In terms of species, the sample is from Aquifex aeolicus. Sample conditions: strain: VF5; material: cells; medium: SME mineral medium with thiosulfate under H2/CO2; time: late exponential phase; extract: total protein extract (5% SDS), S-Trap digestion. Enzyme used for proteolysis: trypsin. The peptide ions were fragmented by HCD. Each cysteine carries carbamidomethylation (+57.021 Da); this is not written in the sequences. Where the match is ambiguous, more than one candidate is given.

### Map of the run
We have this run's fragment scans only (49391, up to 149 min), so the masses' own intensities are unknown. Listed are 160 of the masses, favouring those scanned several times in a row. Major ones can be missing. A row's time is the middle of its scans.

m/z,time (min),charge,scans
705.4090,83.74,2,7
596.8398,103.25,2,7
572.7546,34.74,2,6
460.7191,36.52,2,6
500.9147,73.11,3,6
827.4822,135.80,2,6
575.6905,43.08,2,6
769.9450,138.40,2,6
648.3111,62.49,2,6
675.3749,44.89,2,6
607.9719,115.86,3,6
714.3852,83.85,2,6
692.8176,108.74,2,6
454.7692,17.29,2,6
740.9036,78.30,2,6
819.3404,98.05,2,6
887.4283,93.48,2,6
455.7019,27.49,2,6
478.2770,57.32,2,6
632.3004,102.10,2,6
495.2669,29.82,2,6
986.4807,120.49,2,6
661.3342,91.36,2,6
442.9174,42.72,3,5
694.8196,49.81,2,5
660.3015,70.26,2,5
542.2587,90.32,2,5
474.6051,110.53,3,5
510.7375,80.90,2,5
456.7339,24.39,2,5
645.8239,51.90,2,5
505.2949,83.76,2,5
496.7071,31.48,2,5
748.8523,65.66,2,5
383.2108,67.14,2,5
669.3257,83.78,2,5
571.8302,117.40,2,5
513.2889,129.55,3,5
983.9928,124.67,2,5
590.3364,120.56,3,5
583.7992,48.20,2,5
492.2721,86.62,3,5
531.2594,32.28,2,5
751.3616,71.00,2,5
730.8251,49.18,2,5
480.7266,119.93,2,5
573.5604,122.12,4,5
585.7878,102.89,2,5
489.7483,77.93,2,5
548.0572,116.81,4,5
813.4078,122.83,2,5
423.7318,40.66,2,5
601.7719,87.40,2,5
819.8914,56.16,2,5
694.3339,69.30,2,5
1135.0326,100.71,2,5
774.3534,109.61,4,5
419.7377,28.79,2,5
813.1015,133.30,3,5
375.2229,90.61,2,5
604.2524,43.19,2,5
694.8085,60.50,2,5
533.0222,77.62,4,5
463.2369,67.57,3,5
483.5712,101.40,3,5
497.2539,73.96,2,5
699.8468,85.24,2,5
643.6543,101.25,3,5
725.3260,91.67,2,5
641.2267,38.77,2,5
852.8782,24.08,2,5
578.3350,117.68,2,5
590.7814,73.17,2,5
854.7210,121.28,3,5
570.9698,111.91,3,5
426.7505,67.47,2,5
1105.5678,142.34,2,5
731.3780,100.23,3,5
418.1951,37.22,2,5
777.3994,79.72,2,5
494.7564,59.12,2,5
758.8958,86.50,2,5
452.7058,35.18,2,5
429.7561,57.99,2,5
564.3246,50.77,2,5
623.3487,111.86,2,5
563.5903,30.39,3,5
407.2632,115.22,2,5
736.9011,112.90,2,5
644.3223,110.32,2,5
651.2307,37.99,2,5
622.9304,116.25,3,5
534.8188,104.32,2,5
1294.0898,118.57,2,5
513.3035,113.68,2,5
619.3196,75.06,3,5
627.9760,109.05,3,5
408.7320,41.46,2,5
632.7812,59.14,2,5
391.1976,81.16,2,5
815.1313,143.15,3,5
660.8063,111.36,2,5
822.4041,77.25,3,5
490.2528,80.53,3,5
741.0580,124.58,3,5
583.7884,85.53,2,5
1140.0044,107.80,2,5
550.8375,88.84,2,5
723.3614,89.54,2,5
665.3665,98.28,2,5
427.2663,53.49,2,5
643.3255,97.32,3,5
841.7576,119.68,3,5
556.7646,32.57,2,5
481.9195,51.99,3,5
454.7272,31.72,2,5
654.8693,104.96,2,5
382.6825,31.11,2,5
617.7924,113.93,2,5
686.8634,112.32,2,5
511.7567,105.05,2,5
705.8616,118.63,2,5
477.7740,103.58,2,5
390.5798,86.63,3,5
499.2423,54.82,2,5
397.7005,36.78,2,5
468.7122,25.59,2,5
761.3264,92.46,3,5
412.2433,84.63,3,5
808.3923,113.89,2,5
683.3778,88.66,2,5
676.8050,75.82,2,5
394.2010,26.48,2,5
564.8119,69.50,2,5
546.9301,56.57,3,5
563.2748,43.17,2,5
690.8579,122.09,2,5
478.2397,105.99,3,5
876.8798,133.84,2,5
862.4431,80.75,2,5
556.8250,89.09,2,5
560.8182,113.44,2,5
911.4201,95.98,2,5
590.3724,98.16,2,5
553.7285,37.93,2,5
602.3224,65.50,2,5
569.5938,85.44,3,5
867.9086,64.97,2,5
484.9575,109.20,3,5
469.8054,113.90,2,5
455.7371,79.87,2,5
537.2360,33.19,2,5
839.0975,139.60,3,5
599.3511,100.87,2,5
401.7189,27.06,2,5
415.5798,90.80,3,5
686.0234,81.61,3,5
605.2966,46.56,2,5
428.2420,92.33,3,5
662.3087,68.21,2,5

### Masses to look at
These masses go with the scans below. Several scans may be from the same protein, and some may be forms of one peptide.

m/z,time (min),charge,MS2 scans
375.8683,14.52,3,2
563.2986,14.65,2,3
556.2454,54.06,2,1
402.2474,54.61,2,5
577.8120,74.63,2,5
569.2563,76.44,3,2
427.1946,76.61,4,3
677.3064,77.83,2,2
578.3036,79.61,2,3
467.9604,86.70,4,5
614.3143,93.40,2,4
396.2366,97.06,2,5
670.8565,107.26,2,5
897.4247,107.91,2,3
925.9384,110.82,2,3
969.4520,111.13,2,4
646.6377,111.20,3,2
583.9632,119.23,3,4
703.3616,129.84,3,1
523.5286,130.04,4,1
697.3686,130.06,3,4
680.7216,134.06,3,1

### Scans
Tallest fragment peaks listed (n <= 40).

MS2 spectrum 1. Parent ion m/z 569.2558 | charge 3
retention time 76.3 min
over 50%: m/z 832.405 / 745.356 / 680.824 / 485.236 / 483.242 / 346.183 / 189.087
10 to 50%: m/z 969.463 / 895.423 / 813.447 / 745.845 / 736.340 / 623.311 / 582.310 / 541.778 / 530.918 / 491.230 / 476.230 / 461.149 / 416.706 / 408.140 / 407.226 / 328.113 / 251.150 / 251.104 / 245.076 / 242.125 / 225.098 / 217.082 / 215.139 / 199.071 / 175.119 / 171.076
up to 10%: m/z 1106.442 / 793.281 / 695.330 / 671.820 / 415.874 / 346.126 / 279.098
Peptide call: DTEDYLHSYVHGGGR
Confidence: 99%
Not ruled out: none
From: Elongation factor Ts (tsf, O66930)
Marked peaks: 485.236 -> y9^2+ | 832.405 -> y8 | 346.183 -> y4 | 189.087 -> a2 | 483.242 -> y5 | 680.824 -> y12^2+ | 217.082 -> b2 | 969.463 -> y9 | 242.125 -> y5^2+ | 199.071 -> b2-H2O | 476.230 -> y9-H2O^2+ | 541.778 -> y10^2+ | 736.340 -> y13-H2O^2+ | 582.310 -> y6 | 623.311 -> y11^2+ | 328.113 -> b3-H2O | 416.706 -> y8^2+ | 245.076 -> int ED | 225.098 -> int HS | 251.150 -> int LH | 461.149 -> b4 | 530.918 -> y14^3+ | 408.140 -> int EDY | 251.104 -> int SY | 175.119 -> y1 | 346.126 -> b3 | 279.098 -> int DY | 671.820 -> y12-H2O^2+ | 1106.442 -> b9-H2O

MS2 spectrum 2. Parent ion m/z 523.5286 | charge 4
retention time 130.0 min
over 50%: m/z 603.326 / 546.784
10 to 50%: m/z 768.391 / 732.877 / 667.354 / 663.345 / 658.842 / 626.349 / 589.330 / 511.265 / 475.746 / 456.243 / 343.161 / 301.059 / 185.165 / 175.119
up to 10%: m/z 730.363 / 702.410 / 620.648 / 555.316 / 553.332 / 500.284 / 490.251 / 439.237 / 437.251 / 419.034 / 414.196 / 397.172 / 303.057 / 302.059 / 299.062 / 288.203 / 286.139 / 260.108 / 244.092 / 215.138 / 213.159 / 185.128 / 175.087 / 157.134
Peptide call: LVQDVAMQIAAMRPEYVR selected as M+1
Confidence: 99%
Not ruled out: none
From: Elongation factor Ts (tsf, O66930)
Marked peaks: 546.784 -> y9^2+ | 603.326 -> y10^2+ | 667.354 -> y11^2+ | 511.265 -> y8^2+ | 658.842 -> y11-NH3^2+ | 626.349 -> b6 | 185.165 -> a2 | 175.119 -> y1 | 663.345 -> y5 | 732.877 -> y12^2+ | 768.391 -> y13^2+ | 475.746 -> y7^2+ | 456.243 -> b4 | 343.161 -> int VQD | 244.092 -> int QD | 213.159 -> b2 | 555.316 -> b5 | 437.251 -> y3 | 286.139 -> int DVA | 157.134 -> int IA-CO | 260.108 -> int MQ | 414.196 -> int QDVA | 185.128 -> int IA

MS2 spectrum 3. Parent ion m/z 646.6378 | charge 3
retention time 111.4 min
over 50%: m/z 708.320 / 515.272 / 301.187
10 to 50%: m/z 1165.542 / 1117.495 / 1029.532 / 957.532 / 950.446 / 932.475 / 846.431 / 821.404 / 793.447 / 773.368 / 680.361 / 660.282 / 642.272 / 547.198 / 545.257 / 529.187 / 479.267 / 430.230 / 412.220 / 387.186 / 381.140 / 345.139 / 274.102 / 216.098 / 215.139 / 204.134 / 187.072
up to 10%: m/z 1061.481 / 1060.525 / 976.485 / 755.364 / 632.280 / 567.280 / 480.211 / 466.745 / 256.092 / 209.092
Peptide call: SGEGSEILSQELYDEPGK
Confidence: 99%
Not ruled out: none
From: Elongation factor Ts (tsf, O66930)
Marked peaks: 301.187 -> y3 | 708.320 -> y6 | 821.404 -> y7 | 950.446 -> y8 | 545.257 -> y5 | 660.282 -> b7 | 642.272 -> b7-H2O | 216.098 -> int SQ | 430.230 -> y4 | 412.220 -> y4-H2O | 773.368 -> b8 | 529.187 -> b6-H2O | 1165.542 -> y10 | 547.198 -> b6 | 274.102 -> b3 | 204.134 -> y2 | 345.139 -> int SQE | 1117.495 -> b11 | 387.186 -> int GSEI | 187.072 -> int GE | 1061.481 -> y9-NH3 | 256.092 -> b3-H2O | 755.364 -> b8-H2O

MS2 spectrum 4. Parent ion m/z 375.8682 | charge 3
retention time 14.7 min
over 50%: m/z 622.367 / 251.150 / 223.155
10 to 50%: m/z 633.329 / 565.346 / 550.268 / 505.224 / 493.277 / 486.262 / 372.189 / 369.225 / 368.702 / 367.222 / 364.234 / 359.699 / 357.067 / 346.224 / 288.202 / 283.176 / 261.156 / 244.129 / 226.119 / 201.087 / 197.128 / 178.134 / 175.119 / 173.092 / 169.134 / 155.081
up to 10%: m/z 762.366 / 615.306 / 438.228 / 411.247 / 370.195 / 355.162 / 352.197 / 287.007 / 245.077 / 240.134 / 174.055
Peptide call: HILEKDENK
Confidence: 99%
Not ruled out: none
From: Elongation factor Ts (tsf, O66930)
Marked peaks: 223.155 -> a2 | 251.150 -> b2 | 346.224 -> b3-H2O | 505.224 -> y4 | 261.156 -> y2 | 364.234 -> b3 | 493.277 -> b4 | 486.262 -> y8-NH3^2+ | 244.129 -> y2-NH3 | 372.189 -> y3-H2O | 368.702 -> b6^2+ | 359.699 -> b6-H2O^2+ | 615.306 -> y5-H2O | 762.366 -> y6 | 370.195 -> p-NH3^3+ | 245.077 -> int DE | 438.228 -> y7^2+
Further peaks fit a co-eluting peptide: KGPVPPR [z=2] - 175.119 -> y1 | 283.176 -> b3 | 369.225 -> y3 | 565.346 -> y5 | 622.367 -> y6

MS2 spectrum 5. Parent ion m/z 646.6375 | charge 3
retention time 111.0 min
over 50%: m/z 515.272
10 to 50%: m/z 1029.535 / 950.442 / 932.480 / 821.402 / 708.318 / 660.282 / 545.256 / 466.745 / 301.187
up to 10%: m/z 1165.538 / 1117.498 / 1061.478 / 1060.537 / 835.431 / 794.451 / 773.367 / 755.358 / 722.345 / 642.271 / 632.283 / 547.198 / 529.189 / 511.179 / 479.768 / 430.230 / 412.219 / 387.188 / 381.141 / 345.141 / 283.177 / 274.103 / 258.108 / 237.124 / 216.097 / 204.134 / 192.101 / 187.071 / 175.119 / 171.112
The same precursor as scan 3 and at about the same time. The peaks in common include that scan's y2, y3, y4, y5, y6, y7, y8 and y10.
Peptide call: SGEGSEILSQELYDEPGK
Confidence: 99%
Not ruled out: none
From: Elongation factor Ts (tsf, O66930)
Marked peaks: 301.187 -> y3 | 708.318 -> y6 | 821.402 -> y7 | 545.256 -> y5 | 950.442 -> y8 | 660.282 -> b7 | 430.230 -> y4 | 412.219 -> y4-H2O | 529.189 -> b6-H2O | 216.097 -> int SQ | 642.271 -> b7-H2O | 274.103 -> b3 | 1165.538 -> y10 | 547.198 -> b6 | 773.367 -> b8 | 755.358 -> b8-H2O | 632.283 -> a7 | 345.141 -> int SQE | 387.188 -> int GSEI | 258.108 -> int QE | 1117.498 -> b11 | 204.134 -> y2 | 1061.478 -> y9-NH3 | 283.177 -> y3-H2O | 187.071 -> int GE

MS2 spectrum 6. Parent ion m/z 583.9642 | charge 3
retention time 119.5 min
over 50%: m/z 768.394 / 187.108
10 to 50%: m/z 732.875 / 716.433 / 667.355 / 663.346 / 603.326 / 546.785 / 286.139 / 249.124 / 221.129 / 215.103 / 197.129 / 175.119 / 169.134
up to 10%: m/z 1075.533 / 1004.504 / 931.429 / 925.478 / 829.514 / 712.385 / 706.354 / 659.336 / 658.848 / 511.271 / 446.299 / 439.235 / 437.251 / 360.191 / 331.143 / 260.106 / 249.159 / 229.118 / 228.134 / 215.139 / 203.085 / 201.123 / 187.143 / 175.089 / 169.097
Peptide call: DVAMQIAAMRPEYVR
Confidence: 99%
Not ruled out: none
From: Elongation factor Ts (tsf, O66930)
Marked peaks: 768.394 -> y13^2+ | 187.108 -> a2 | 732.875 -> y12^2+ | 667.355 -> y11^2+ | 215.103 -> b2 | 603.326 -> y10^2+ | 546.785 -> y9^2+ | 286.139 -> b3 | 175.119 -> y1 | 663.346 -> y5 | 511.271 -> y8^2+ | 1075.533 -> y9-NH3 | 658.848 -> y11-NH3^2+ | 331.143 -> int AMQ | 175.089 -> int AM-CO | 437.251 -> y3 | 260.106 -> int MQ | 203.085 -> int AM | 931.429 -> b9 | 1004.504 -> y8-NH3

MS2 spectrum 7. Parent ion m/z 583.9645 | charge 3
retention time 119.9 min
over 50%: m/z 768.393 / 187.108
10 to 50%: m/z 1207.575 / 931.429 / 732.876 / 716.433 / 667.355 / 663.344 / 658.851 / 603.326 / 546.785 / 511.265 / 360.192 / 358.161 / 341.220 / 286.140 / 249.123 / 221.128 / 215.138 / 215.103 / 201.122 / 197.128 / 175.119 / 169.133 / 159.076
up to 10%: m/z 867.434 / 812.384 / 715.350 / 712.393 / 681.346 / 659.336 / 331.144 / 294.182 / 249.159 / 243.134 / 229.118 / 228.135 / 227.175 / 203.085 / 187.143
The same precursor as scan 6 and at about the same time. Shared peaks include that scan's y1, y5, y8^2+, y9^2+, y10^2+, y11^2+, y12^2+ and y13^2+.
Peptide call: DVAMQIAAMRPEYVR
Confidence: 99%
Not ruled out: none
From: Elongation factor Ts (tsf, O66930)
Marked peaks: 768.393 -> y13^2+ | 187.108 -> a2 | 215.103 -> b2 | 667.355 -> y11^2+ | 732.876 -> y12^2+ | 603.326 -> y10^2+ | 546.785 -> y9^2+ | 286.140 -> b3 | 175.119 -> y1 | 663.344 -> y5 | 511.265 -> y8^2+ | 931.429 -> b9 | 331.144 -> int AMQ | 203.085 -> int AM

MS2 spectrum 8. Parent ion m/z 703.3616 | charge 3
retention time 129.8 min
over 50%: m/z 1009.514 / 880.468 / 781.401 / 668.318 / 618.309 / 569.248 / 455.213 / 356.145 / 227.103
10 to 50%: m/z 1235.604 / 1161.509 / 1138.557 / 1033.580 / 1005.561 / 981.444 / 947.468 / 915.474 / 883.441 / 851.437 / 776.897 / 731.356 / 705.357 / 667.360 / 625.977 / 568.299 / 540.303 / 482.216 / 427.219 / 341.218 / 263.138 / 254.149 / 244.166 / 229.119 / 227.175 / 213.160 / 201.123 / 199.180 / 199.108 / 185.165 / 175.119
Peptide call: LVQDVAM[+15.9949]QIAAMRPEYVR selected as M+2
Confidence: 25%
Not ruled out: none
From: Elongation factor Ts (tsf, O66930), if the peptide is right
Marked peaks: 341.218 -> b3 | 185.165 -> a2 | 915.474 -> y16-CH4SO^2+ | 175.119 -> y1 | 947.468 -> y16^2+ | 667.360 -> y11^2+ | 851.437 -> y15-CH4SO^2+ | 213.160 -> b2 | 883.441 -> y15^2+

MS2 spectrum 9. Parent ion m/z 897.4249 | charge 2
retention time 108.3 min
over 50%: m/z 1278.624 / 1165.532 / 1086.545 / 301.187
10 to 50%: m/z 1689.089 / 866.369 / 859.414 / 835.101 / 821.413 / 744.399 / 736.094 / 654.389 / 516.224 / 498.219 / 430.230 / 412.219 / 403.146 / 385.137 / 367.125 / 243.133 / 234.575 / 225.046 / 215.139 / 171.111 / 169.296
Relative to scan 5, this peptide measures about 144.06 Da lighter. Recurring here: that scan's y3, y4, y7 and y10. Shifted by that mass: scan 5's b6 to 403.146 (b4 here), b7 to 516.224 (b5 here).
Peptide call: EGSEILSQELYDEPGK
Confidence: 90%
Not ruled out: none
From: Elongation factor Ts (tsf, O66930)
Marked peaks: 1165.532 -> y10 | 301.187 -> y3 | 1086.545 -> b10 | 1278.624 -> y11 | 403.146 -> b4 | 385.137 -> b4-H2O | 243.133 -> int EI | 498.219 -> b5-H2O | 516.224 -> b5 | 215.139 -> int EI-CO | 821.413 -> y7 | 412.219 -> y4-H2O | 430.230 -> y4

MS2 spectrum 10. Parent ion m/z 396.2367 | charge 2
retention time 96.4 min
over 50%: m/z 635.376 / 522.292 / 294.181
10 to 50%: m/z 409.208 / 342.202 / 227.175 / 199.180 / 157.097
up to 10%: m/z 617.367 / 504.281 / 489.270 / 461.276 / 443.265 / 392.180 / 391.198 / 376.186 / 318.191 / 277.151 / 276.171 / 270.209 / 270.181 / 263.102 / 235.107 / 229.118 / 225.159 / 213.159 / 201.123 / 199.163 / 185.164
Peptide call: GVLLDFK
Confidence: 95%
Not ruled out: none
From: Elongation factor Ts (tsf, O66930)
Marked peaks: 635.376 -> y5 | 294.181 -> y2 | 522.292 -> y4 | 409.208 -> y3 | 342.202 -> int LLD | 157.097 -> b2 | 199.180 -> int LL-CO | 227.175 -> int LL | 276.171 -> y2-H2O | 270.181 -> b3 | 235.107 -> int DF-CO | 318.191 -> y5^2+ | 229.118 -> int LD | 391.198 -> y3-H2O | 489.270 -> int LLDF | 504.281 -> y4-H2O | 376.186 -> int LDF | 185.164 -> int VL-CO | 617.367 -> y5-H2O | 263.102 -> int DF | 392.180 -> y3-NH3 | 213.159 -> int VL | 277.151 -> y2-NH3 | 201.123 -> int LD-CO

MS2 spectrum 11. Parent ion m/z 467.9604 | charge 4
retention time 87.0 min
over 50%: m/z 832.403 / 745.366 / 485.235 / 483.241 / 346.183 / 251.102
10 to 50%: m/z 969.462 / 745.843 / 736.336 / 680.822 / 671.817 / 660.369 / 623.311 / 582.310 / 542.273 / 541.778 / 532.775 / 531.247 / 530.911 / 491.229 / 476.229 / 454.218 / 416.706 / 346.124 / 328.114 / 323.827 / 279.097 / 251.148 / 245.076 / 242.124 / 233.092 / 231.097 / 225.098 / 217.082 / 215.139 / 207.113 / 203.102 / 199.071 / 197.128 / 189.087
Compared with scan 1, this peptide measures about 163.07 Da heavier. Shared peaks include that scan's y8, y8^2+, y9, y9^2+, y10^2+, y11^2+, y12^2+ and y14^3+.
Peptide call: YDTEDYLHSYVHGGGR
Confidence: 99%
Not ruled out: none
From: Elongation factor Ts (tsf, O66930)
Marked peaks: 485.235 -> y9^2+ | 346.183 -> y4 | 832.403 -> y8 | 483.241 -> y5 | 251.102 -> a2 | 745.366 -> y7 | 680.822 -> y12^2+ | 242.124 -> y5^2+ | 279.097 -> b2 | 189.087 -> int DT-CO | 203.102 -> int TE-CO | 476.229 -> y9-H2O^2+ | 582.310 -> y6 | 969.462 -> y9 | 541.778 -> y10^2+ | 416.706 -> y8^2+ | 217.082 -> int DT | 231.097 -> int TE | 531.247 -> y14^3+ isotope | 736.336 -> y13-H2O^2+ | 623.311 -> y11^2+ | 346.124 -> int DTE | 454.218 -> y12^3+ | 225.098 -> int HS | 199.071 -> int DT-H2O | 251.148 -> int LH | 530.911 -> y14^3+ | 323.827 -> y9^3+ | 328.114 -> int DTE-H2O | 245.076 -> int ED | 532.775 -> y10-H2O^2+ | 671.817 -> y12-H2O^2+

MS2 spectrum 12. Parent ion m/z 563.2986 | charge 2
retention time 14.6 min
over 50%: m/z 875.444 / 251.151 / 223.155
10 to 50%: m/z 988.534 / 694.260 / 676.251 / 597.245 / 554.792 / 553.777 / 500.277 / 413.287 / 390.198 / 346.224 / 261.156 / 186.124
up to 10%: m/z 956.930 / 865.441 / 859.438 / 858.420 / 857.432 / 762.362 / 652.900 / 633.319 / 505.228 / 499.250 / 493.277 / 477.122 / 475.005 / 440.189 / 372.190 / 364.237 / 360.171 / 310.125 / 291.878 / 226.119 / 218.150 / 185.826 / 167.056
Same neutral mass as scan 4, in a different charge state and at about the same time. The peaks in common include scan 4's b2, b3, b4, y2, y4 and y6.
Peptide call: HILEKDENK
Confidence: 99%
Not ruled out: none
From: Elongation factor Ts (tsf, O66930)
Marked peaks: 223.155 -> a2 | 875.444 -> y7 | 251.151 -> b2 | 988.534 -> y8 | 261.156 -> y2 | 554.792 -> p-NH3^2+ | 390.198 -> y3 | 346.224 -> b3-H2O | 858.420 -> y7-NH3 | 372.190 -> y3-H2O | 762.362 -> y6 | 505.228 -> y4 | 857.432 -> y7-H2O | 364.237 -> b3 | 493.277 -> b4 | 865.441 -> b7 | 633.319 -> y5

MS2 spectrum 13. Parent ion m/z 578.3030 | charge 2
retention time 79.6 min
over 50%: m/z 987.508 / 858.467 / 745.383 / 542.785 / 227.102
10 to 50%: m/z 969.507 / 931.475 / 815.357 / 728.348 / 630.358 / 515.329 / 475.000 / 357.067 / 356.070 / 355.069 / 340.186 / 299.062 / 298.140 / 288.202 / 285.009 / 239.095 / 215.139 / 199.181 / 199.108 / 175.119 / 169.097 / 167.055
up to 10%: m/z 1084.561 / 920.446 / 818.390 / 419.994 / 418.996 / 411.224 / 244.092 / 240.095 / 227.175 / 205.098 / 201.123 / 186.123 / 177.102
Peptide call: APELN[+0.9840]DQVLR
Confidence: 99%
Not ruled out: none
From: Elongation factor Ts (tsf, O66930)
Marked peaks: 745.383 -> y6 | 858.467 -> y7 | 542.785 -> y9^2+ | 987.508 -> y8 | 227.102 -> int PE | 169.097 -> b2 | 298.140 -> b3 | 630.358 -> y5 | 199.108 -> int PE-CO | 515.329 -> y4 | 175.119 -> y1 | 288.202 -> y2 | 340.186 -> int PEL | 969.507 -> y8-H2O | 1084.561 -> y9 | 411.224 -> b4 | 244.092 -> int DQ

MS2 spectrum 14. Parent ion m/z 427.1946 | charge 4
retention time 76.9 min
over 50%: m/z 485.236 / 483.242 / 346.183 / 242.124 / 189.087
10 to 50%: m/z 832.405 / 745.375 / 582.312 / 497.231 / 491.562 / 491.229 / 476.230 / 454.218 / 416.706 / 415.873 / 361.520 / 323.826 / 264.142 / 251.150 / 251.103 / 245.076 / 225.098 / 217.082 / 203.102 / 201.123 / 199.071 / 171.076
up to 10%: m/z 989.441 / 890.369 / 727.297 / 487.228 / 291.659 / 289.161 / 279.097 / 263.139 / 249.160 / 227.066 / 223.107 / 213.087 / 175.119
Same neutral mass as scan 1, in a different charge state. Recurring here: scan 1's y1, y4, y5, y5^2+, y6, y8, y8^2+ and y9^2+.
Peptide call: DTEDYLHSYVHGGGR
Confidence: 99%
Not ruled out: none
From: Elongation factor Ts (tsf, O66930)
Marked peaks: 346.183 -> y4 | 485.236 -> y9^2+ | 189.087 -> a2 | 242.124 -> y5^2+ | 483.242 -> y5 | 832.405 -> y8 | 416.706 -> y8^2+ | 323.826 -> y9^3+ | 251.103 -> int SY | 476.230 -> y9-H2O^2+ | 454.218 -> y12^3+ | 217.082 -> b2 | 745.375 -> y7 | 199.071 -> b2-H2O | 582.312 -> y6 | 251.150 -> int LH | 225.098 -> int HS | 361.520 -> y10^3+ | 245.076 -> int ED | 415.873 -> y11^3+ | 497.231 -> y13^3+ | 291.659 -> y6^2+ | 227.066 -> int ED-H2O | 175.119 -> y1 | 487.228 -> int HSYV | 289.161 -> y3 | 279.097 -> int DY | 263.139 -> int YV | 223.107 -> int SY-CO

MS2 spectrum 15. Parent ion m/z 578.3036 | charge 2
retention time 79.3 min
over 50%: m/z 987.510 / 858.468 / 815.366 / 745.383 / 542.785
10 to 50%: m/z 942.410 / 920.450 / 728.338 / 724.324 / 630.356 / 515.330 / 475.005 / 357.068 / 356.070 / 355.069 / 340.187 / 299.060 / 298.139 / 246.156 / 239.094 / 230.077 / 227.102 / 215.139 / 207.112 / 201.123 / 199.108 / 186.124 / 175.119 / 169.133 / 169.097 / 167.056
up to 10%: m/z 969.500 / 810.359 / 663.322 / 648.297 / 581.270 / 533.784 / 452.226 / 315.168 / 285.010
Same precursor as scan 13 and at about the same time. The peaks in common include scan 13's b3, y1, y4, y5, y6, y7, y8 and y9^2+.
Peptide call: APELN[+0.9840]DQVLR
Confidence: 99%
Not ruled out: none
From: Elongation factor Ts (tsf, O66930)
Marked peaks: 745.383 -> y6 | 858.468 -> y7 | 542.785 -> y9^2+ | 987.510 -> y8 | 227.102 -> int PE | 298.139 -> b3 | 169.097 -> b2 | 630.356 -> y5 | 515.330 -> y4 | 199.108 -> int PE-CO | 175.119 -> y1 | 340.187 -> int PEL | 969.500 -> y8-H2O | 533.784 -> y9-H2O^2+

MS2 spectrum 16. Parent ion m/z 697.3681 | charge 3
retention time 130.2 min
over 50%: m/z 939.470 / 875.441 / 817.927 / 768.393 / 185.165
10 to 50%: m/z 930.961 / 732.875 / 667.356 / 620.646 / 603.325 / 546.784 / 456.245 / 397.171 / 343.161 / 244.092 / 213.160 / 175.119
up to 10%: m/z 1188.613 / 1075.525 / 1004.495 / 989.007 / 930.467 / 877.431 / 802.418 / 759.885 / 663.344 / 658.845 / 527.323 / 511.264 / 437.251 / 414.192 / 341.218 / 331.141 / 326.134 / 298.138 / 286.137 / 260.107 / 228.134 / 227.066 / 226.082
Against scan 7, this peptide measures about 340.21 Da heavier. Recurring here: that scan's y1, y5, y8^2+, y9^2+, y10^2+, y11^2+, y12^2+ and y13^2+.
Peptide call: LVQDVAMQIAAMRPEYVR
Confidence: 99%
Not ruled out: none
From: Elongation factor Ts (tsf, O66930)
Marked peaks: 939.470 -> y16^2+ | 768.393 -> y13^2+ | 875.441 -> y15^2+ | 185.165 -> a2 | 817.927 -> y14^2+ | 732.875 -> y12^2+ | 930.961 -> y16-NH3^2+ | 667.356 -> y11^2+ | 213.160 -> b2 | 244.092 -> int QD | 603.325 -> y10^2+ | 343.161 -> int VQD | 175.119 -> y1 | 456.245 -> b4 | 546.784 -> y9^2+ | 663.344 -> y5 | 437.251 -> y3 | 1075.525 -> y9-NH3 | 930.467 -> y16-H2O^2+ | 989.007 -> y17^2+ | 511.264 -> y8^2+ | 341.218 -> b3 | 228.134 -> int VQ | 1004.495 -> y8-NH3 | 1188.613 -> y10-NH3 | 658.845 -> y11-NH3^2+ | 260.107 -> int MQ | 331.141 -> int AMQ | 286.137 -> int DVA | 802.418 -> y6-NH3 | 759.885 -> y13-NH3^2+

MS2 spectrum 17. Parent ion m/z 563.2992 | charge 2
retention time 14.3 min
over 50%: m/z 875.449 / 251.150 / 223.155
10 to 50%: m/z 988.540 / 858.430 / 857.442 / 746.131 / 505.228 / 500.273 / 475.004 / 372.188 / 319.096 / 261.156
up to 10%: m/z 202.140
The same neutral mass as scan 4, at another charge and at about the same time. The peaks in common include that scan's b2, y2 and y4.
Peptide call: HILEKDENK
Confidence: 99%
Not ruled out: none
From: Elongation factor Ts (tsf, O66930)
Marked peaks: 875.449 -> y7 | 223.155 -> a2 | 251.150 -> b2 | 261.156 -> y2 | 988.540 -> y8 | 505.228 -> y4 | 858.430 -> y7-NH3 | 857.442 -> y7-H2O | 372.188 -> y3-H2O

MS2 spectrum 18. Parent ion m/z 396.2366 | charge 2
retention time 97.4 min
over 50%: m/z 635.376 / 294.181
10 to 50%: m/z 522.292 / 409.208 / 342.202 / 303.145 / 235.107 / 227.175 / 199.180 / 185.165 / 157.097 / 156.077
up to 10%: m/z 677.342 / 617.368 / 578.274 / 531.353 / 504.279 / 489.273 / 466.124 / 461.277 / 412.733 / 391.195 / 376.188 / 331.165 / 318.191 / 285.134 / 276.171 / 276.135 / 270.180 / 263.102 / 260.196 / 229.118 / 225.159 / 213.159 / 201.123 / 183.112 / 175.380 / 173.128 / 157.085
The same precursor as scan 10. The peaks in common include that scan's b2, b3, y2, y3, y4, y5 and y5^2+.
Peptide call: GVLLDFK
Confidence: 95%
Not ruled out: none
From: Elongation factor Ts (tsf, O66930)
Marked peaks: 635.376 -> y5 | 294.181 -> y2 | 522.292 -> y4 | 409.208 -> y3 | 157.097 -> b2 | 342.202 -> int LLD | 199.180 -> int LL-CO | 185.165 -> int VL-CO | 227.175 -> int LL | 235.107 -> int DF-CO | 276.171 -> y2-H2O | 318.191 -> y5^2+ | 229.118 -> int LD | 376.188 -> int LDF | 270.180 -> b3 | 489.273 -> int LLDF | 391.195 -> y3-H2O | 504.279 -> y4-H2O | 201.123 -> int LD-CO | 213.159 -> int VL | 617.368 -> y5-H2O | 263.102 -> int DF

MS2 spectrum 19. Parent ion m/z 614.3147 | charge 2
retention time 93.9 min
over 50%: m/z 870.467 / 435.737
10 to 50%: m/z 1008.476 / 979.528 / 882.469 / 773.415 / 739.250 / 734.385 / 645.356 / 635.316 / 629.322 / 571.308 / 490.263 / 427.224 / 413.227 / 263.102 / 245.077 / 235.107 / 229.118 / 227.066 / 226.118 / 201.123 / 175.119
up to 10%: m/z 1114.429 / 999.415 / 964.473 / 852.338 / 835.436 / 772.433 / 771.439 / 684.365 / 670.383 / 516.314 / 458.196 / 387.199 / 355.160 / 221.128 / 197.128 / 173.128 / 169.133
Peptide call: EDIPQEVLER
Confidence: 99%
Not ruled out: none
From: Elongation factor Ts (tsf, O66930)
Marked peaks: 870.467 -> y7 | 435.737 -> y7^2+ | 245.077 -> b2 | 229.118 -> int DI | 175.119 -> y1 | 201.123 -> int DI-CO | 645.356 -> y5 | 773.415 -> y6 | 427.224 -> y7-NH3^2+ | 227.066 -> b2-H2O | 226.118 -> int PQ | 516.314 -> y4 | 355.160 -> int PQE

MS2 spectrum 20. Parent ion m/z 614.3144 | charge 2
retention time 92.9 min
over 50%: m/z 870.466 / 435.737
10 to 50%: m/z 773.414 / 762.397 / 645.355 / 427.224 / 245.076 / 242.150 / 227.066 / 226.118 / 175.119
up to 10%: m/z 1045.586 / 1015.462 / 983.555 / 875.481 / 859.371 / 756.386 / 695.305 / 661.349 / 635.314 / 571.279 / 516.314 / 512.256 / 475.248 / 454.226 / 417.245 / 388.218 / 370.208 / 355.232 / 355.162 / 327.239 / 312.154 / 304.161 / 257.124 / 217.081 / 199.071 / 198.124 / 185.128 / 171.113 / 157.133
The same precursor as scan 19. Shared peaks include that scan's b2, y1, y4, y5, y6, y7 and y7^2+.
Peptide call: EDIPQEVLER
Confidence: 99%
Not ruled out: none
From: Elongation factor Ts (tsf, O66930)
Marked peaks: 870.466 -> y7 | 435.737 -> y7^2+ | 245.076 -> b2 | 645.355 -> y5 | 773.414 -> y6 | 226.118 -> int PQ | 227.066 -> b2-H2O | 427.224 -> y7-NH3^2+ | 175.119 -> y1 | 516.314 -> y4 | 417.245 -> y3 | 355.162 -> int PQE | 217.081 -> a2 | 756.386 -> y6-NH3 | 454.226 -> int DIPQ | 304.161 -> y2 | 983.555 -> y8 | 198.124 -> int PQ-CO

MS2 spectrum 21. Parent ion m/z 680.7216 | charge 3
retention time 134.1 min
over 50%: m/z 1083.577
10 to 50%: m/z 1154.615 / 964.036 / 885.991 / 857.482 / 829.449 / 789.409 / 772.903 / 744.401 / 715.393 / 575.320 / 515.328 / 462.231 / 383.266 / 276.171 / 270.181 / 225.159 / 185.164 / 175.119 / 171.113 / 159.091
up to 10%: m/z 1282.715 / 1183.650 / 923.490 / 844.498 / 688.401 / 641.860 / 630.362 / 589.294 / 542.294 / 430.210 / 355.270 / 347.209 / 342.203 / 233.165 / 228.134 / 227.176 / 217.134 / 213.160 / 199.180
Compared with scan 15, the neutral mass is about 884.55 Da heavier. The peaks in common include that scan's y1, y4 and y5.
Peptide call: IGVLLDFKAPELNDQVLR
Confidence: 99%
Not ruled out: none
From: Elongation factor Ts (tsf, O66930)
Marked peaks: 1083.577 -> y9 | 1154.615 -> y10 | 270.181 -> b3 | 171.113 -> b2 | 829.449 -> y14^2+ | 885.991 -> y15^2+ | 744.401 -> y6 | 715.393 -> y12^2+ | 175.119 -> y1 | 964.036 -> y17^2+ | 185.164 -> int VL-CO | 276.171 -> int FK | 857.482 -> y7 | 515.328 -> y4 | 772.903 -> y13^2+ | 462.231 -> int DFKA | 383.266 -> b4 | 355.270 -> a4 | 342.203 -> int LLD | 542.294 -> y9^2+ | 213.160 -> int VL | 1282.715 -> y11 | 630.362 -> y5 | 228.134 -> int LN | 227.176 -> int LL | 641.860 -> y11^2+ | 347.209 -> int FKA | 199.180 -> int LL-CO

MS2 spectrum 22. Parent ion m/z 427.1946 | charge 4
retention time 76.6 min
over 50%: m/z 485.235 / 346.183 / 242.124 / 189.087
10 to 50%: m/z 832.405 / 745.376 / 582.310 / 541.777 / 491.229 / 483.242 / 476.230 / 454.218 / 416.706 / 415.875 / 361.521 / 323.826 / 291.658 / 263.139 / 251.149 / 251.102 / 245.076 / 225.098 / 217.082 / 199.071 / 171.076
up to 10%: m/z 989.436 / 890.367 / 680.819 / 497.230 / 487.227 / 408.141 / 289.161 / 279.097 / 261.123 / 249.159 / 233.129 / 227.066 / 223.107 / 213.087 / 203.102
The same precursor as scan 14 and at about the same time. The peaks in common include that scan's y8, y8^2+, y9^2+, y9^3+, y10^3+, y11^3+, y12^3+ and y13^3+.
Peptide call: DTEDYLHSYVHGGGR
Confidence: 99%
Not ruled out: none
From: Elongation factor Ts (tsf, O66930)
Marked peaks: 346.183 -> y4 | 485.235 -> y9^2+ | 189.087 -> a2 | 242.124 -> y5^2+ | 483.242 -> y5 | 832.405 -> y8 | 416.706 -> y8^2+ | 323.826 -> y9^3+ | 476.230 -> y9-H2O^2+ | 251.102 -> int SY | 454.218 -> y12^3+ | 263.139 -> int YV | 217.082 -> b2 | 745.376 -> y7 | 199.071 -> b2-H2O | 582.310 -> y6 | 361.521 -> y10^3+ | 245.076 -> int ED | 225.098 -> int HS | 251.149 -> int LH | 415.875 -> y11^3+ | 541.777 -> y10^2+ | 291.658 -> y6^2+ | 279.097 -> int DY | 289.161 -> y3 | 497.230 -> y13^3+ | 223.107 -> int SY-CO | 680.819 -> y12^2+ | 408.141 -> int EDY | 227.066 -> int ED-H2O | 487.227 -> int HSYV

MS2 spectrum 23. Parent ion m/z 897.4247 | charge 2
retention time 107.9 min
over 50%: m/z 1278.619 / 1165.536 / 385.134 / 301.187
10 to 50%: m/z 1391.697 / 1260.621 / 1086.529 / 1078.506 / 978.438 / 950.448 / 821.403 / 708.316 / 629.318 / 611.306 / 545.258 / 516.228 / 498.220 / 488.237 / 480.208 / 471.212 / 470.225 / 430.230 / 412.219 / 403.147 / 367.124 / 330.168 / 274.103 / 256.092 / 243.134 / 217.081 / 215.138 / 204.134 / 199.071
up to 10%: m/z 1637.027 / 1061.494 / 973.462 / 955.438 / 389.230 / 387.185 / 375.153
The same precursor as scan 9 and at about the same time. Recurring here: that scan's b4, b5, b10, y3, y4, y7, y10 and y11.
Peptide call: EGSEILSQELYDEPGK
Confidence: 95%
Not ruled out: none
From: Elongation factor Ts (tsf, O66930)
Marked peaks: 1278.619 -> y11 | 1165.536 -> y10 | 301.187 -> y3 | 385.134 -> b4-H2O | 403.147 -> b4 | 498.220 -> b5-H2O | 488.237 -> a5 | 708.316 -> y6 | 1391.697 -> y12 | 545.258 -> y5 | 950.448 -> y8 | 821.403 -> y7 | 199.071 -> int SE-H2O | 430.230 -> y4 | 412.219 -> y4-H2O | 516.228 -> b5 | 243.134 -> int EI | 274.103 -> b3 | 611.306 -> b6-H2O | 1078.506 -> y9 | 204.134 -> y2 | 217.081 -> int SE | 330.168 -> int SEI | 629.318 -> b6 | 215.138 -> int EI-CO | 256.092 -> b3-H2O | 1260.621 -> y11-H2O | 1086.529 -> b10 | 375.153 -> a4 | 387.185 -> int GSEI | 955.438 -> b9-H2O

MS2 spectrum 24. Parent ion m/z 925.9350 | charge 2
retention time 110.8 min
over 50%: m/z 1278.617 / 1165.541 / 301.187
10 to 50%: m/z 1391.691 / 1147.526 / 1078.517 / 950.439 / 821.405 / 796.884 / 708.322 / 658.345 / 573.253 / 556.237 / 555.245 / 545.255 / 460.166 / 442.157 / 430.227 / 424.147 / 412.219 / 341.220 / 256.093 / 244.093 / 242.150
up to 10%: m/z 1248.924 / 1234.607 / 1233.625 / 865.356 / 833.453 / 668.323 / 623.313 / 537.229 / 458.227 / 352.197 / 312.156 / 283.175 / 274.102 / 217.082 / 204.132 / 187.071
Compared with scan 9, the neutral mass is about 57.02 Da heavier. Recurring here: scan 9's y3, y4, y7, y10 and y11. Moved by the same mass: that scan's b4 to 460.166 (b5 here), b5 to 573.253 (b6 here).
Peptide call: GEGSEILSQELYDEPGK
Confidence: 99%
Not ruled out: none
From: Elongation factor Ts (tsf, O66930)
Marked peaks: 1165.541 -> y10 | 301.187 -> y3 | 1278.617 -> y11 | 545.255 -> y5 | 1391.691 -> y12 | 708.322 -> y6 | 442.157 -> b5-H2O | 412.219 -> y4-H2O | 821.405 -> y7 | 430.227 -> y4 | 244.093 -> b3 | 1078.517 -> y9 | 555.245 -> b6-H2O | 1147.526 -> y10-H2O | 950.439 -> y8 | 573.253 -> b6 | 460.166 -> b5 | 256.093 -> int EGS-H2O | 274.102 -> int EGS | 187.071 -> b2 | 204.132 -> y2 | 217.082 -> int SE | 668.323 -> b7-H2O | 283.175 -> y3-H2O | 458.227 -> int LSQE

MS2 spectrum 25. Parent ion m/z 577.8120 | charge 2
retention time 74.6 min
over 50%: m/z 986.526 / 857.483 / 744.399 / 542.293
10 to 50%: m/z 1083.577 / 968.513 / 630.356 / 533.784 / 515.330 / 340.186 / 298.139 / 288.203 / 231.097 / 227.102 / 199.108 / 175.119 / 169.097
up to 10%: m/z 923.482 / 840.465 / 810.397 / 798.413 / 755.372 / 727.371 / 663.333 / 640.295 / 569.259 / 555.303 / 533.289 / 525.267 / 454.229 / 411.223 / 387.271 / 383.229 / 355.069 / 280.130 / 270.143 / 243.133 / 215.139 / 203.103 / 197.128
Compared with scan 13, the neutral mass is about 0.98 Da lighter. Shared peaks include that scan's b2, b3, b4, y1, y2, y4 and y5. Shifted by that mass, divided by the ion's charge: scan 13's y6 to 744.399, y7 to 857.483, y8 to 986.526, y9 to 1083.577, y9^2+ to 542.293.
Peptide call: APELNDQVLR
Confidence: 99%
Not ruled out: none
From: Elongation factor Ts (tsf, O66930)
Marked peaks: 542.293 -> y9^2+ | 857.483 -> y7 | 986.526 -> y8 | 744.399 -> y6 | 227.102 -> int PE | 169.097 -> b2 | 298.139 -> b3 | 515.330 -> y4 | 630.356 -> y5 | 175.119 -> y1 | 199.108 -> int PE-CO | 968.513 -> y8-H2O | 288.203 -> y2 | 340.186 -> int PEL | 533.784 -> y9-NH3^2+ | 1083.577 -> y9 | 533.289 -> y9-H2O^2+ | 387.271 -> y3 | 383.229 -> a4 | 411.223 -> b4 | 215.139 -> int EL-CO | 727.371 -> y6-NH3 | 280.130 -> b3-H2O | 840.465 -> y7-NH3 | 569.259 -> int PELND | 243.133 -> int EL | 270.143 -> a3 | 454.229 -> int PELN | 525.267 -> b5 | 640.295 -> b6

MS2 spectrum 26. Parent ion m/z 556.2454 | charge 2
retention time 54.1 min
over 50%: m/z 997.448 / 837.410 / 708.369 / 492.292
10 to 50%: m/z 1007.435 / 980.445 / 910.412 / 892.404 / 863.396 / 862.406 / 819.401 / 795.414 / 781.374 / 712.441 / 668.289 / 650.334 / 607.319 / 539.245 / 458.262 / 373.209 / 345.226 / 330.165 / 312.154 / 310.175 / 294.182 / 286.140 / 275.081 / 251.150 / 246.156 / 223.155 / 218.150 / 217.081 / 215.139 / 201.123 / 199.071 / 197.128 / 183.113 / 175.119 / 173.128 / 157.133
Peptide call: NCETDFVAR
Confidence: 99%
Not ruled out: none
From: Elongation factor Ts (tsf, O66930)
Marked peaks: 837.410 -> y7 | 708.369 -> y6 | 997.448 -> y8 | 492.292 -> y4 | 175.119 -> y1 | 275.081 -> b2 | 607.319 -> y5 | 246.156 -> y2 | 819.401 -> y7-H2O | 345.226 -> y3

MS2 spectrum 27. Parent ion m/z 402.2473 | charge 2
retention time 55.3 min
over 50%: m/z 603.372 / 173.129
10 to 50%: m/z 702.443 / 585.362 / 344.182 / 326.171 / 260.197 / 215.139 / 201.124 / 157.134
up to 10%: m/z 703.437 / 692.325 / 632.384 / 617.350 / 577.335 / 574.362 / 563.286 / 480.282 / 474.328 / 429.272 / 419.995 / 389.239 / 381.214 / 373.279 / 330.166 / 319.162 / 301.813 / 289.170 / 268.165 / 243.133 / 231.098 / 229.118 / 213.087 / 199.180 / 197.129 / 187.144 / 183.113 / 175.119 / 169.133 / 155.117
Peptide call: TVETLIK
Confidence: 99%
Not ruled out: none
From: Elongation factor Ts (tsf, O66930)
Marked peaks: 173.129 -> a2 | 603.372 -> y5 | 201.124 -> b2 | 344.182 -> int ETL | 260.197 -> y2 | 326.171 -> int ETL-H2O | 585.362 -> y5-H2O | 702.443 -> y6 | 215.139 -> int TL | 474.328 -> y4 | 213.087 -> int ET-H2O | 187.144 -> int TL-CO | 231.098 -> int ET | 373.279 -> y3 | 197.129 -> int TL-H2O | 229.118 -> int VE | 183.113 -> b2-H2O | 330.166 -> b3

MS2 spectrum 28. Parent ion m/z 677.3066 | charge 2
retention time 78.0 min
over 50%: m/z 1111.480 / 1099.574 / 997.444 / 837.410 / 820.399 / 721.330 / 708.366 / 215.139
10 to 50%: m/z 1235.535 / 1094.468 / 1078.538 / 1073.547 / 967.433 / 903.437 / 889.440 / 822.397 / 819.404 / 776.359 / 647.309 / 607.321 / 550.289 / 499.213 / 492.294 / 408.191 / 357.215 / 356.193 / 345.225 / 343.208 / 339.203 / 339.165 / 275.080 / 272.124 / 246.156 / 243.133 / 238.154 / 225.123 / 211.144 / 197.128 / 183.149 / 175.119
Relative to scan 26, the neutral mass is about 242.12 Da heavier. Recurring here: that scan's y1, y2, y3, y4, y5, y6, y7 and y8.
Peptide call: ELNCETDFVAR
Confidence: 99%
Not ruled out: none
From: Elongation factor Ts (tsf, O66930)
Marked peaks: 708.366 -> y6 | 837.410 -> y7 | 215.139 -> a2 | 997.444 -> y8 | 1111.480 -> y9 | 607.321 -> y5 | 175.119 -> y1 | 246.156 -> y2 | 492.294 -> y4 | 339.165 -> b3-H2O | 243.133 -> b2 | 345.225 -> y3 | 819.404 -> y7-H2O | 1094.468 -> y9-NH3 | 275.080 -> int NC | 225.123 -> b2-H2O

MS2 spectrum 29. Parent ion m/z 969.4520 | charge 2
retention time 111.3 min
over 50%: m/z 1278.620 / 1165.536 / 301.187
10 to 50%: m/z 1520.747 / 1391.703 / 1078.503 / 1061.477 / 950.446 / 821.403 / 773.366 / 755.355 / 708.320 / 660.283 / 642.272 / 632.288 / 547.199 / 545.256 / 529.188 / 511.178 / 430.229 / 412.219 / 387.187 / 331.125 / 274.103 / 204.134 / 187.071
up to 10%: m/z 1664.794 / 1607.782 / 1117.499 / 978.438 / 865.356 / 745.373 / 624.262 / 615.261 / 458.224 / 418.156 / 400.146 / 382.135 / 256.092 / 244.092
Same neutral mass as scan 5, in a different charge state and at about the same time. The peaks in common include that scan's y2, y3, y4, y5, y6, y7, y8 and y10.
Peptide call: SGEGSEILSQELYDEPGK
Confidence: 99%
Not ruled out: none
From: Elongation factor Ts (tsf, O66930)
Marked peaks: 1165.536 -> y10 | 301.187 -> y3 | 1278.620 -> y11 | 529.188 -> b6-H2O | 1391.703 -> y12 | 708.320 -> y6 | 545.256 -> y5 | 642.272 -> b7-H2O | 660.283 -> b7 | 950.446 -> y8 | 547.199 -> b6 | 821.403 -> y7 | 412.219 -> y4-H2O | 430.229 -> y4 | 274.103 -> b3 | 1078.503 -> y9 | 632.288 -> a7 | 1520.747 -> y13 | 755.355 -> b8-H2O | 773.366 -> b8 | 187.071 -> int GE | 1061.477 -> y9-NH3 | 204.134 -> y2 | 331.125 -> b4 | 387.187 -> int GSEI | 256.092 -> b3-H2O | 400.146 -> b5-H2O | 458.224 -> int LSQE | 244.092 -> int GEG | 418.156 -> b5 | 1117.499 -> b11 | 1607.782 -> y14 | 745.373 -> a8 | 1664.794 -> y15

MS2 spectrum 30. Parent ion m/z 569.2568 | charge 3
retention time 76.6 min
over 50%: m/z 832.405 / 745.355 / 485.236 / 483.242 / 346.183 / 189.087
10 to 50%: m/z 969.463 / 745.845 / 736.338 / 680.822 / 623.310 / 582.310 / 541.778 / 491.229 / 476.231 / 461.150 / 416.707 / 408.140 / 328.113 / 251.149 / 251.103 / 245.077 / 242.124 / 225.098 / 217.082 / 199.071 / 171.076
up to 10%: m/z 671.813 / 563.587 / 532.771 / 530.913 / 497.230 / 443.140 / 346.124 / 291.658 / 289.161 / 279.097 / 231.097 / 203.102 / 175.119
The same neutral mass as scan 14, at another charge and at about the same time. Shared peaks include scan 14's y5, y5^2+, y6, y6^2+, y8, y8^2+, y9^2+ and y13^3+.
Peptide call: DTEDYLHSYVHGGGR
Confidence: 99%
Not ruled out: none
From: Elongation factor Ts (tsf, O66930)
Marked peaks: 832.405 -> y8 | 485.236 -> y9^2+ | 189.087 -> a2 | 346.183 -> y4 | 483.242 -> y5 | 242.124 -> y5^2+ | 217.082 -> b2 | 969.463 -> y9 | 680.822 -> y12^2+ | 199.071 -> b2-H2O | 736.338 -> y13-H2O^2+ | 476.231 -> y9-H2O^2+ | 623.310 -> y11^2+ | 582.310 -> y6 | 541.778 -> y10^2+ | 416.707 -> y8^2+ | 328.113 -> b3-H2O | 251.149 -> int LH | 461.150 -> b4 | 225.098 -> int HS | 245.077 -> int ED | 251.103 -> int SY | 408.140 -> int EDY | 279.097 -> int DY | 671.813 -> y12-H2O^2+ | 530.913 -> y14^3+ | 346.124 -> b3 | 443.140 -> b4-H2O | 231.097 -> int TE | 532.771 -> y10-H2O^2+ | 291.658 -> y6^2+ | 497.230 -> y13^3+ | 175.119 -> y1 | 289.161 -> y3 | 203.102 -> int TE-CO

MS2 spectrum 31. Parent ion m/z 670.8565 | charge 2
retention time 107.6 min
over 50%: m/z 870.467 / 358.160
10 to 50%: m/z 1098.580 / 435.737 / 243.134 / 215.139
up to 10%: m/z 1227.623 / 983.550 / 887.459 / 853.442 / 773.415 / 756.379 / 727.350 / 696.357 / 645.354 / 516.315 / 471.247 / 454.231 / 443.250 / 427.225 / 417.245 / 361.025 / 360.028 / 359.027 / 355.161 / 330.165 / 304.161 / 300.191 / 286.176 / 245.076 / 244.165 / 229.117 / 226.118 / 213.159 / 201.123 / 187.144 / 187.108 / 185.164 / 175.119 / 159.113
Against scan 19, the neutral mass is about 113.08 Da heavier. The peaks in common include that scan's y1, y4, y5, y6, y7 and y7^2+. Moved by the same mass: that scan's b2 to 358.160 (b3 here).
Peptide call: IEDIPQEVLER
Confidence: 99%
Not ruled out: none
From: Elongation factor Ts (tsf, O66930)
Marked peaks: 870.467 -> y7 | 358.160 -> b3 | 1098.580 -> y9 | 243.134 -> b2 | 215.139 -> a2 | 435.737 -> y7^2+ | 443.250 -> a4 | 201.123 -> int DI-CO | 983.550 -> y8 | 1227.623 -> y10 | 175.119 -> y1 | 645.354 -> y5 | 773.415 -> y6 | 516.315 -> y4 | 245.076 -> int ED | 417.245 -> y3 | 853.442 -> y7-NH3 | 226.118 -> int PQ | 355.161 -> int PQE | 471.247 -> b4 | 454.231 -> int DIPQ | 427.225 -> y7-NH3^2+ | 185.164 -> int VL-CO | 330.165 -> a3 | 304.161 -> y2 | 229.117 -> int DI | 696.357 -> b6 | 213.159 -> int VL

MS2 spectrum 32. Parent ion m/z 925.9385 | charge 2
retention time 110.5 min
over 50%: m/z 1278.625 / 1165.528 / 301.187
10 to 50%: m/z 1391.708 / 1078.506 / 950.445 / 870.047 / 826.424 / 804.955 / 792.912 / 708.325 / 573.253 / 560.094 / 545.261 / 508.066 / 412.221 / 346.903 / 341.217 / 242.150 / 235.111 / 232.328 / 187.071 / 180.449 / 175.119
The same precursor as scan 24 and at about the same time. The peaks in common include scan 24's y3, y5, y6, y8, y9, y10, y11 and y12.
Peptide call: GEGSEILSQELYDEPGK
Confidence: 99%
Not ruled out: none
From: Elongation factor Ts (tsf, O66930)
Marked peaks: 1165.528 -> y10 | 1278.625 -> y11 | 301.187 -> y3 | 950.445 -> y8 | 545.261 -> y5 | 1391.708 -> y12 | 412.221 -> y4-H2O | 187.071 -> b2 | 1078.506 -> y9 | 708.325 -> y6 | 573.253 -> b6

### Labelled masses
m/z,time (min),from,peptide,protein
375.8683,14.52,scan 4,HILEKDENK,tsf
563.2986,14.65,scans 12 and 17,HILEKDENK,tsf
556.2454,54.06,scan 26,NCETDFVAR,tsf
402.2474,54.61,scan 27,TVETLIK,tsf
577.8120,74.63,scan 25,APELNDQVLR,tsf
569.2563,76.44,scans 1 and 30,DTEDYLHSYVHGGGR,tsf
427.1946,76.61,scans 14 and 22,DTEDYLHSYVHGGGR,tsf
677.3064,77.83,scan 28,ELNCETDFVAR,tsf
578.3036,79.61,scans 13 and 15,APELN[+0.9840]DQVLR,tsf
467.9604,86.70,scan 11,YDTEDYLHSYVHGGGR,tsf
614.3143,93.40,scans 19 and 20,EDIPQEVLER,tsf
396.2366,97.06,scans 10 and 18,GVLLDFK,tsf
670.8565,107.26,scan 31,IEDIPQEVLER,tsf
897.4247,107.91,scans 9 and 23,EGSEILSQELYDEPGK,tsf
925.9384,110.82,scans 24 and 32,GEGSEILSQELYDEPGK,tsf
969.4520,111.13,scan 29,SGEGSEILSQELYDEPGK,tsf
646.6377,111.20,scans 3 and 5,SGEGSEILSQELYDEPGK,tsf
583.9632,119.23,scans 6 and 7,DVAMQIAAMRPEYVR,tsf
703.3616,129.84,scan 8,LVQDVAM[+15.9949]QIAAMRPEYVR selected as M+2 (only a guess),"tsf, if the peptide is right"
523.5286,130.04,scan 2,LVQDVAMQIAAMRPEYVR selected as M+1,tsf
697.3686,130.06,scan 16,LVQDVAMQIAAMRPEYVR,tsf
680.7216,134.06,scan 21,IGVLLDFKAPELNDQVLR,tsf

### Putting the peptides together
- Scans 1, 2, 3, 4, 5, 6, 7, 9, 10, 11, 12, 13, 14, 15, 16, 17, 18, 19, 20, 21, 22, 23, 24, 25, 26, 27, 28, 29, 30, 31 and 32: 16 peptides of Elongation factor Ts (tsf, O66930). These scans cover residues 78-88, 102-110, 113-137 and 155-217 of its 290 residues. Scan 8 may belong here too.